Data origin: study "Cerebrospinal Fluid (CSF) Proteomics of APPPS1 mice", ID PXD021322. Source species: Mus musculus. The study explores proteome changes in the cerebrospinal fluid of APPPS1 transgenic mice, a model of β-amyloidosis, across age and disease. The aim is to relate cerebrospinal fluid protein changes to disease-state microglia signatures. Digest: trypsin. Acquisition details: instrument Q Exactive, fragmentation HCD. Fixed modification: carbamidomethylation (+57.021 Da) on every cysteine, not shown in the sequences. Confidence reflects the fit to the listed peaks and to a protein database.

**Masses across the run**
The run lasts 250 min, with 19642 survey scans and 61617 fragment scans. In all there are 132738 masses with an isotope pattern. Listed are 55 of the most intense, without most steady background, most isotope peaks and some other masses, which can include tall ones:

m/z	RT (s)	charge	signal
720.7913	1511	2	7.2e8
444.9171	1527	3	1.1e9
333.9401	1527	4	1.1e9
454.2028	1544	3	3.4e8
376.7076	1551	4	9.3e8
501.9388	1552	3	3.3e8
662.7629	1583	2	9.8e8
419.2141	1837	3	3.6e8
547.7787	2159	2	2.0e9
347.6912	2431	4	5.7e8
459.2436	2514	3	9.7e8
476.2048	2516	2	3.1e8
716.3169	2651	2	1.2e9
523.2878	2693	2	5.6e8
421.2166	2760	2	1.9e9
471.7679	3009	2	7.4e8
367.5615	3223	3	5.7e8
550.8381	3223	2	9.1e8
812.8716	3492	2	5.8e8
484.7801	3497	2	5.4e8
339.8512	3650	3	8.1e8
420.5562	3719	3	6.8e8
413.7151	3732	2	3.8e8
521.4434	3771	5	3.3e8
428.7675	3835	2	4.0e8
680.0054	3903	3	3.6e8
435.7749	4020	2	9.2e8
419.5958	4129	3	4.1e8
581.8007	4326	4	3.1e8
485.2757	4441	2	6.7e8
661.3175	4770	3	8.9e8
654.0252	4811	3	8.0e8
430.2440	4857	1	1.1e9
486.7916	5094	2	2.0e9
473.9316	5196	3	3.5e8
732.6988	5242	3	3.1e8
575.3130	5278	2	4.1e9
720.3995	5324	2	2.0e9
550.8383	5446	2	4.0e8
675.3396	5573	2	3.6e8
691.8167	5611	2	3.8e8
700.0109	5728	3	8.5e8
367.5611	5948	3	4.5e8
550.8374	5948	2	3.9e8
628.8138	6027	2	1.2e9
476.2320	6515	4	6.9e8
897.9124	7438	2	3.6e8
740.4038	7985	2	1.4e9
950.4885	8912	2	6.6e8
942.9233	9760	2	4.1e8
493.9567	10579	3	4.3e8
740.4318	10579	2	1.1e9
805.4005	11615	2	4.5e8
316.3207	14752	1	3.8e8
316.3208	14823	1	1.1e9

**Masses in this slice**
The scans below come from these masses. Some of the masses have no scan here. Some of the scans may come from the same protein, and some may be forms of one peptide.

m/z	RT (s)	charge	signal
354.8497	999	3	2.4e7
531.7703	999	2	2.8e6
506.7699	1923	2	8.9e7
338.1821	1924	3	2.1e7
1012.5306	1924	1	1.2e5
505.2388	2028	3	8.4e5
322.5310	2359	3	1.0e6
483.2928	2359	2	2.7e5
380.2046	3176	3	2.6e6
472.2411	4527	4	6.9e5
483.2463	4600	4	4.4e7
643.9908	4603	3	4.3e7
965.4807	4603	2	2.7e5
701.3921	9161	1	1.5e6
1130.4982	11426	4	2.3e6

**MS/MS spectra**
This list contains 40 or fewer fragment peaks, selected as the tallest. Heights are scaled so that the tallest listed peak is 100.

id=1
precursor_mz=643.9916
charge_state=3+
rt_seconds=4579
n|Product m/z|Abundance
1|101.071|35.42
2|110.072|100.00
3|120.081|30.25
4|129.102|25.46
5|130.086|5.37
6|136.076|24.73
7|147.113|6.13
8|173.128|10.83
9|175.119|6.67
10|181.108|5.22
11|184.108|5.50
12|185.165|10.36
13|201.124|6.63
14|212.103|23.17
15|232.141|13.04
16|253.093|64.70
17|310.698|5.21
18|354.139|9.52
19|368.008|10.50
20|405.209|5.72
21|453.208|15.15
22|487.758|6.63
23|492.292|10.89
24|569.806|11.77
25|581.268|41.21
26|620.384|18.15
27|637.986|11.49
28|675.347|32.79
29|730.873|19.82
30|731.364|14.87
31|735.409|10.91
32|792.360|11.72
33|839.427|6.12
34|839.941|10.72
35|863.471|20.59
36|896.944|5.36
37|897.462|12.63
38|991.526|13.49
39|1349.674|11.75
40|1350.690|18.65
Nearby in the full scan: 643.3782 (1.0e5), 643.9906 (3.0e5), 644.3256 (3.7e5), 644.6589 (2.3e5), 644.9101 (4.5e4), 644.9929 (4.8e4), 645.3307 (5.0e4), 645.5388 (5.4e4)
Shortlist:
1. HDTVQPNFQQDKFLGR, 99%
What each peak is:
110.072: imm(H)
253.093: b2
581.268: b5
101.071: imm(Q)
675.347: y11(2+)
120.081: imm(F)
212.103: internal PN
863.471: y7
730.873: y12-NH3(2+)
620.384: y5
453.208: b4
991.526: y8
232.141: y2
569.806: y9(2+)
1349.674: y11
792.360: b7
637.986: parent-H2O(3+)
735.409: y6
492.292: y4
173.128: internal TV-CO
354.139: b3
175.119: y1
201.124: internal TV
487.758: y8-NH3(2+)
839.427: y14(2+)
184.108: internal PN-CO
896.944: y15(2+)
310.698: y5(2+)

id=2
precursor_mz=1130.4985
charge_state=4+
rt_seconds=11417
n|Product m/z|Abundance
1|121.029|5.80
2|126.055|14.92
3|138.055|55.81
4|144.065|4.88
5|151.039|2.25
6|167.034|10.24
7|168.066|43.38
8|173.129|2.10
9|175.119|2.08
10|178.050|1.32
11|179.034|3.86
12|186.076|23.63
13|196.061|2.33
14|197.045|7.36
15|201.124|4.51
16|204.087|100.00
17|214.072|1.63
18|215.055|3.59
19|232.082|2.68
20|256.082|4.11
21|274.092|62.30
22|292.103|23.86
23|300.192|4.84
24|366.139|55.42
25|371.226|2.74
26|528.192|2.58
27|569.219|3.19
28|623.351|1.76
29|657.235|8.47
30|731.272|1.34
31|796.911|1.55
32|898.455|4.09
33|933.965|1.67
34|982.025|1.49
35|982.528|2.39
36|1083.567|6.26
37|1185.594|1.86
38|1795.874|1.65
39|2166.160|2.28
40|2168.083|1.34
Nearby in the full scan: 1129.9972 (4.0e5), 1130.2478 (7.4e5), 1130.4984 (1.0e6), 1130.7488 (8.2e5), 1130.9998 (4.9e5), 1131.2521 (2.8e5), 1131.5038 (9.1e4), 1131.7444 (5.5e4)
Shortlist:
1. TVVAPSTEGGLNLTSTFLR with an N-glycan of about 2556 Da, composition not settled, 90%
What each peak is:
204.087: HexNAc oxonium
138.055: HexNAc fragment oxonium
366.139: HexHexNAc oxonium
168.066: HexNAc-2H2O oxonium
186.076: HexNAc-H2O oxonium
1083.567: Y1(2+)
144.065: HexNAc fragment oxonium
300.192: b3
201.124: b2
371.226: b4
528.192: Hex2HexNAc oxonium
982.528: Y0(2+) 13C
173.129: a2
175.119: y1
623.351: y5
796.911: y15(2+)
982.025: Y0(2+)

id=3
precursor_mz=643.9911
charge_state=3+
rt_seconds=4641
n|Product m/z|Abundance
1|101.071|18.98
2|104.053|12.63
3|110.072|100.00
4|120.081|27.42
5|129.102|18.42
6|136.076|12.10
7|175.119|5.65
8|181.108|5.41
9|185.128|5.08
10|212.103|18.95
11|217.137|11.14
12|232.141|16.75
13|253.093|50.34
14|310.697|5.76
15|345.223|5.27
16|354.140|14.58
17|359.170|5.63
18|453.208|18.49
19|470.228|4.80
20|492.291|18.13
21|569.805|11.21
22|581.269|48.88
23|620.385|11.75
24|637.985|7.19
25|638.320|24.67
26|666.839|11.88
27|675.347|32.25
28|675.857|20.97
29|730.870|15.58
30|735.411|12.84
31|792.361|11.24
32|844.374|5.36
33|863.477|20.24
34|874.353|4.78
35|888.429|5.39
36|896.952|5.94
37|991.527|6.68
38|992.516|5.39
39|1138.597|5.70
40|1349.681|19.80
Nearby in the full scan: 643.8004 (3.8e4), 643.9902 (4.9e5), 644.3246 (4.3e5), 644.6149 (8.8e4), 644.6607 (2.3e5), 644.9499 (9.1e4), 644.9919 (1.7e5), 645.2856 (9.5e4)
The same precursor as scan 1. The peaks in common include scan 1's y5(2+), y6, y7, y8, y9(2+), y11, y11(2+) and y15(2+).
Shortlist:
1. HDTVQPNFQQDKFLGR, 99%
What each peak is:
110.072: imm(H)
253.093: b2
581.269: b5
675.347: y11(2+)
120.081: imm(F)
638.320: parent-NH3(3+)
863.477: y7
1349.681: y11
101.071: imm(Q)
212.103: internal PN
453.208: b4
492.291: y4
232.141: y2
730.870: y12-NH3(2+)
354.140: b3
735.411: y6
666.839: y11-NH3(2+)
620.385: y5
792.361: b7
569.805: y9(2+)
637.985: parent-H2O(3+)
991.527: y8
896.952: y15(2+)
310.697: y5(2+)
1138.597: y9
175.119: y1
359.170: internal PNF
888.429: y15-NH3(2+)
345.223: y3

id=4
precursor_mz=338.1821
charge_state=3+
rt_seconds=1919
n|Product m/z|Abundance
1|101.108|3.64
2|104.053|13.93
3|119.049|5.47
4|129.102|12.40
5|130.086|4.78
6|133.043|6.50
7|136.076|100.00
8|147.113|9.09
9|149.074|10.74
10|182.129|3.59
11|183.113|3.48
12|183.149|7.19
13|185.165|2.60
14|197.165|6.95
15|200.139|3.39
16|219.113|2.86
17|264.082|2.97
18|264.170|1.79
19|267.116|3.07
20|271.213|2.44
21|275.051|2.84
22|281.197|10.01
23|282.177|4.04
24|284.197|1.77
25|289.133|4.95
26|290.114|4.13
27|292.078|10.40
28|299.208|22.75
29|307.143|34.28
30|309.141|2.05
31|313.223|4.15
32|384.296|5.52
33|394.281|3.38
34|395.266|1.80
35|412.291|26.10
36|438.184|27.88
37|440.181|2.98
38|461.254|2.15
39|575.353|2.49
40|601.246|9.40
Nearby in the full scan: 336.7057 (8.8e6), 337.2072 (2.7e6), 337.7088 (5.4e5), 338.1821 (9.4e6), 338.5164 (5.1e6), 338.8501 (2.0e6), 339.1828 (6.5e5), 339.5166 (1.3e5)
Shortlist:
1. KAVLYMCK, 99%
What each peak is:
136.076: imm(Y)
307.143: y2
438.184: y3
412.291: b4
299.208: b3
104.053: imm(M)
129.102: y1-H2O
292.078: internal MC
281.197: b3-H2O
601.246: y4
147.113: y1
133.043: imm(C(cam))
384.296: a4
289.133: y2-H2O
130.086: y1-NH3
290.114: y2-NH3
282.177: b3-NH3
101.108: a1
182.129: b2-H2O
183.113: b2-NH3
200.139: b2
394.281: b4-H2O
264.082: internal MC-CO
575.353: b5
271.213: a3
395.266: b4-NH3
284.197: internal AVL

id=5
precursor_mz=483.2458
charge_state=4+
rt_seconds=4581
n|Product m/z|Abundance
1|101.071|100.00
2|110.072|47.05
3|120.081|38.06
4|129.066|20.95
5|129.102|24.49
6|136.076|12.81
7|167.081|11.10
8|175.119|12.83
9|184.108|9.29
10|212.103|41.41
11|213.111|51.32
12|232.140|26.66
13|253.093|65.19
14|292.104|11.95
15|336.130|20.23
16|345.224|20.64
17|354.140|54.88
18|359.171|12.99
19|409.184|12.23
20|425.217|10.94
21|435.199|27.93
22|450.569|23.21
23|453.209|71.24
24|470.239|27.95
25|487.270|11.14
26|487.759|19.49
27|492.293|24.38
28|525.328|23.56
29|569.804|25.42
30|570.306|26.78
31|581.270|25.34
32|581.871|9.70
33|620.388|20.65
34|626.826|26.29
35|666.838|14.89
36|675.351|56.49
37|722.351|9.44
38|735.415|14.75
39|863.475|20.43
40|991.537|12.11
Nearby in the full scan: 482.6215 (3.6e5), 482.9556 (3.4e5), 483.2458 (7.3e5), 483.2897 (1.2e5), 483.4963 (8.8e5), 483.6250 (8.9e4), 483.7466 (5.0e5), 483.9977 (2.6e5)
The same neutral mass as scan 1, at another charge and at about the same time. Recurring here: that scan's y2, y4, y5, y6, y7, y8, y9(2+) and y11(2+).
Shortlist:
1. HDTVQPNFQQDKFLGR, 99%
What each peak is:
101.071: imm(Q)
453.209: b4
253.093: b2
675.351: y11(2+)
354.140: b3
110.072: imm(H)
212.103: internal PN
120.081: imm(F)
435.199: b4-H2O
570.306: y9(2+) 13C
232.140: y2
626.826: y10(2+)
569.804: y9(2+)
581.270: b5
492.293: y4
450.569: y11(3+)
620.388: y5
345.224: y3
863.475: y7
336.130: b3-H2O
487.759: y8-NH3(2+)
666.838: y11-NH3(2+)
735.415: y6
359.171: internal PNF
175.119: y1
991.537: y8
425.217: a4
184.108: internal PN-CO

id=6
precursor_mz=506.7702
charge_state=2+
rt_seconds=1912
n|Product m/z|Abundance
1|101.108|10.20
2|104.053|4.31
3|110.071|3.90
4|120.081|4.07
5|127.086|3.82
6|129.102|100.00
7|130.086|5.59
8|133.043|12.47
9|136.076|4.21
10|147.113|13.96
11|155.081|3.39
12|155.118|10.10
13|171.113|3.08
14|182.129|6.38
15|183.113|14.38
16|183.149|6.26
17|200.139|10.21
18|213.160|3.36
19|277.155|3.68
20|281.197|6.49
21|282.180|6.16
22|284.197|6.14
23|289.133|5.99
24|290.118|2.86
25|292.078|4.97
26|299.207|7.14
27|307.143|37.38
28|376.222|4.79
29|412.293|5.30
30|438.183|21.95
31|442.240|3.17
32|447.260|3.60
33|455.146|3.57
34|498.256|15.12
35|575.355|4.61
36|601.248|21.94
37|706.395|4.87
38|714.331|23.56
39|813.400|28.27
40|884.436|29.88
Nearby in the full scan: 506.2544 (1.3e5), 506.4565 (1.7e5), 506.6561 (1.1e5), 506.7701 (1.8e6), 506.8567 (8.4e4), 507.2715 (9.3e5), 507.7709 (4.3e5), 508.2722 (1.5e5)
Same neutral mass as scan 4, in a different charge state and at about the same time. Recurring here: that scan's b2, b3, b4, b5, y1, y2, y3 and y4.
Shortlist:
1. KAVLYMCK, 99%
What each peak is:
129.102: y1-H2O
307.143: y2
884.436: y7
813.400: y6
714.331: y5
438.183: y3
601.248: y4
498.256: parent-NH3(2+)
183.113: b2-NH3
147.113: y1
133.043: imm(C(cam))
200.139: b2
101.108: a1
299.207: b3
281.197: b3-H2O
182.129: b2-H2O
282.180: b3-NH3
284.197: internal AVL
289.133: y2-H2O
130.086: y1-NH3
412.293: b4
292.078: internal MC
706.395: b6
376.222: internal VLY
575.355: b5
104.053: imm(M)
136.076: imm(Y)
277.155: internal LY
447.260: internal AVLY
213.160: internal VL
171.113: internal AV
290.118: y2-NH3

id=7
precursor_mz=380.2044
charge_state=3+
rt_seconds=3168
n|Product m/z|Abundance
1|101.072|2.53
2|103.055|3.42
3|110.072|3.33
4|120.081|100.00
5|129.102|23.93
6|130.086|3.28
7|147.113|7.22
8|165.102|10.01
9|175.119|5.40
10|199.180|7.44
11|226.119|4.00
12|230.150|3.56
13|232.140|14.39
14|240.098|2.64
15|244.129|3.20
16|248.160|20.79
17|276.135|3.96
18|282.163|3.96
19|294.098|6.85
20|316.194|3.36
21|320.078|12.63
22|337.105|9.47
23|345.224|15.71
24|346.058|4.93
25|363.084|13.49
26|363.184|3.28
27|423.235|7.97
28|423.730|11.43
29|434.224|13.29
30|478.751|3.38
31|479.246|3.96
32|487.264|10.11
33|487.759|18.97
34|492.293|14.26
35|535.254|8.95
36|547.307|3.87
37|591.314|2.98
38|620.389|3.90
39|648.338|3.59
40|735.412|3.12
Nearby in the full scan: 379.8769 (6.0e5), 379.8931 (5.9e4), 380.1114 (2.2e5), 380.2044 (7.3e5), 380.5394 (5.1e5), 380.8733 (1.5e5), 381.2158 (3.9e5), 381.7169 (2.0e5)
Relative to scan 3, this peptide measures about 791.36 Da lighter. The peaks in common include that scan's y1, y2, y3, y4, y5 and y6.
Shortlist:
1. FQQDKFLGR, 99%
What each peak is:
120.081: imm(F)
487.759: y8-NH3(2+)
345.224: y3
232.140: y2
492.293: y4
423.730: y7-NH3(2+)
487.264: y8-H2O(2+)
423.235: y7-H2O(2+)
175.119: y1
276.135: b2
620.389: y5
244.129: internal DK
735.412: y6
101.072: imm(Q)

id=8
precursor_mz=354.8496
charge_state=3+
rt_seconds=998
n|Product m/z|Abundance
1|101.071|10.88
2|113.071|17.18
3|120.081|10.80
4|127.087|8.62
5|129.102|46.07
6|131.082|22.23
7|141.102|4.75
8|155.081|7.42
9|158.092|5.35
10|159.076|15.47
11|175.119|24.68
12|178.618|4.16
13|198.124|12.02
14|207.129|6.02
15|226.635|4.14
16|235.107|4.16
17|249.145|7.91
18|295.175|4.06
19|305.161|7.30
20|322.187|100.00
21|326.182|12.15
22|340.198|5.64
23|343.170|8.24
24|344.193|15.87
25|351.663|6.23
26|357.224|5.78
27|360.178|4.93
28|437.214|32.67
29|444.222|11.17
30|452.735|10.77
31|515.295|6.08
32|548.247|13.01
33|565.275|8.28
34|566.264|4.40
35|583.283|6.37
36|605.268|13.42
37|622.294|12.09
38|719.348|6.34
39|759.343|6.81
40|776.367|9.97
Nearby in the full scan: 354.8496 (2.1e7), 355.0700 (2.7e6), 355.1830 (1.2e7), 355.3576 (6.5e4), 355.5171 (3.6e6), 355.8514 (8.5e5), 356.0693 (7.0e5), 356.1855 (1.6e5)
Shortlist:
1. GTKGPGQDFR, 99%
What each peak is:
322.187: y2
437.214: y3
175.119: y1
131.082: a2
344.193: b4
159.076: b2
605.268: y5-NH3
548.247: y4-NH3
326.182: b4-H2O
622.294: y5
444.222: y8-NH3(2+)
101.071: imm(Q)
120.081: imm(F)
452.735: y8(2+)
776.367: y7
127.087: internal GP-CO
565.275: y4
155.081: internal GP
305.161: y2-NH3
759.343: y7-NH3
719.348: y6
351.663: y6-NH3(2+)
340.198: internal KGPG
158.092: y1-NH3
360.178: y6(2+)

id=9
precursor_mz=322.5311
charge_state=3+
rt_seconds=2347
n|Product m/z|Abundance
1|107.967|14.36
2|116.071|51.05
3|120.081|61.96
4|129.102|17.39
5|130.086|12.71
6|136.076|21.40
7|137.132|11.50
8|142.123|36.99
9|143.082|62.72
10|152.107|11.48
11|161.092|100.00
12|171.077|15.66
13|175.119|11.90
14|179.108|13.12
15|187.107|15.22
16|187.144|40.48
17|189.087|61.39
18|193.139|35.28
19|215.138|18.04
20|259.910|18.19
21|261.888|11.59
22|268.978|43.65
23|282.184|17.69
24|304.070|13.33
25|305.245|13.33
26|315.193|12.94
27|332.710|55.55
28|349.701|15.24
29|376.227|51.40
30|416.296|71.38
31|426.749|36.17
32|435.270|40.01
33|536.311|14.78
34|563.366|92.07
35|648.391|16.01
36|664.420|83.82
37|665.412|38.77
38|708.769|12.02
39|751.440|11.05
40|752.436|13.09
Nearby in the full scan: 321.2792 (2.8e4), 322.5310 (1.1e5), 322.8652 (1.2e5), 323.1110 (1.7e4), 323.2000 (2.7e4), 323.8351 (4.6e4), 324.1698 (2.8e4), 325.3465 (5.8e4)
Shortlist:
1. LTSTFLRK, 99%
What each peak is:
161.092: internal TS-CO
563.366: y4
664.420: y5
416.296: y3
120.081: imm(F)
189.087: internal TS
332.710: y5(2+)
376.227: y6(2+)
187.144: a2
426.749: y7(2+)
215.138: b2
282.184: y4(2+)
129.102: y1-H2O
171.077: internal TS-H2O
130.086: y1-NH3
751.440: y6

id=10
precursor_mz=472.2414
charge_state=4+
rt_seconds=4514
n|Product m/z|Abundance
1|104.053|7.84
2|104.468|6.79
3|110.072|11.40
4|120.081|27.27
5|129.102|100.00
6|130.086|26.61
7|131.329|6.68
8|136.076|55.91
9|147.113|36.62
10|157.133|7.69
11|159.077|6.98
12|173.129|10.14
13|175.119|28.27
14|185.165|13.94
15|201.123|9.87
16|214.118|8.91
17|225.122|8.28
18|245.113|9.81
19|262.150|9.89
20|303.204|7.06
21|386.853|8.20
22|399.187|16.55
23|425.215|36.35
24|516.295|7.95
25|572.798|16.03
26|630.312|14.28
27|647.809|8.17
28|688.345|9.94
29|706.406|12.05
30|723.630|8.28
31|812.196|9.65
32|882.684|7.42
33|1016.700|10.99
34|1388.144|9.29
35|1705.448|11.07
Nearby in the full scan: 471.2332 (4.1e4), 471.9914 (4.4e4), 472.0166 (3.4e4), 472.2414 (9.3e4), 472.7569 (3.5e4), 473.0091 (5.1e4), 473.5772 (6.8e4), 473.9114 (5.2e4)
Shortlist:
1. GTKGPGQDFRMATLYSR at M+1, 90%
What each peak is:
136.076: imm(Y)
425.215: y3
175.119: y1
120.081: imm(F)
572.798: y9(2+)
630.312: y10(2+)
262.150: y2
104.053: imm(M)
159.077: b2

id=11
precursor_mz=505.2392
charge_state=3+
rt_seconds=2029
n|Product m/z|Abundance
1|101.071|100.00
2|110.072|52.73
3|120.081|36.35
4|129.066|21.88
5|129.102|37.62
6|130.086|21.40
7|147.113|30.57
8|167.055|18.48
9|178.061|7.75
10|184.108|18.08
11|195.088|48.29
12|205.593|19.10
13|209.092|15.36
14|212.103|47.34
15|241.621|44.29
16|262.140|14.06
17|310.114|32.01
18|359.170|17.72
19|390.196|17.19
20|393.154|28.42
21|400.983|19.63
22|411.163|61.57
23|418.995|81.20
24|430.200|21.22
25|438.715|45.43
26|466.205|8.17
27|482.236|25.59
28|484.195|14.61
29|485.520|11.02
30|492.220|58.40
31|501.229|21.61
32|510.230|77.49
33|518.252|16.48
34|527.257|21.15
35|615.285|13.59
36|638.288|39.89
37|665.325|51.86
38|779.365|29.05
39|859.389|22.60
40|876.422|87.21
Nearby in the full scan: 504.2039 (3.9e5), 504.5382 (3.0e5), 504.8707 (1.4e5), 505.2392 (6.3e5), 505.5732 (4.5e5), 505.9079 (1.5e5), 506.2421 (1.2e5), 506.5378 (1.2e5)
Shortlist:
1. GHDTVQPNFQQDK, 99%
What each peak is:
101.071: imm(Q)
876.422: y7
510.230: b5
411.163: b4
492.220: b5-H2O
110.072: imm(H)
665.325: y5
195.088: b2
212.103: internal PN
438.715: y7(2+)
638.288: b6
129.102: y1-H2O
120.081: imm(F)
310.114: b3
147.113: y1
779.365: y6
393.154: b4-H2O
482.236: a5
859.389: y7-NH3
501.229: y4-NH3
130.086: y1-NH3
430.200: y7-NH3(2+)
184.108: internal PN-CO
359.170: b7-H2O(2+)
390.196: y3
518.252: y4
262.140: y2
615.285: internal PNFQQ

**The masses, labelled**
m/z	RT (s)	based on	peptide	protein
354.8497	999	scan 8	GTKGPGQDFR	Ptgds
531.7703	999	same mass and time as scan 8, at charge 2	GTKGPGQDFR	Ptgds
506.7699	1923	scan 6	KAVLYMCK	Ptgds
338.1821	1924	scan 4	KAVLYMCK	Ptgds
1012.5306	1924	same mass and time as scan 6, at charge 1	KAVLYMCK	Ptgds
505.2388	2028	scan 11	GHDTVQPNFQQDK	Ptgds
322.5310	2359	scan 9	LTSTFLRK	Ptgds
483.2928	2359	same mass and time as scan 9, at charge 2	LTSTFLRK	Ptgds
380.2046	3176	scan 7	FQQDKFLGR	Ptgds
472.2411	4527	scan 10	GTKGPGQDFRMATLYSR at M+1	Ptgds
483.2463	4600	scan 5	HDTVQPNFQQDKFLGR	Ptgds
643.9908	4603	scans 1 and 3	HDTVQPNFQQDKFLGR	Ptgds
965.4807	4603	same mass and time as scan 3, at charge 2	HDTVQPNFQQDKFLGR	Ptgds
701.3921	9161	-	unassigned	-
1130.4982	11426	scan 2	TVVAPSTEGGLNLTSTFLR with an N-glycan of about 2556 Da, composition not settled	Ptgds

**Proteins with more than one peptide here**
- Scans 1, 2, 3, 4, 5, 6, 7, 8, 9, 10 and 11: 8 peptides of Prostaglandin-H2 D-isomerase (Ptgds, O09114). These scans cover residues 26-42, 59-86 and 135-151 of its 189 residues.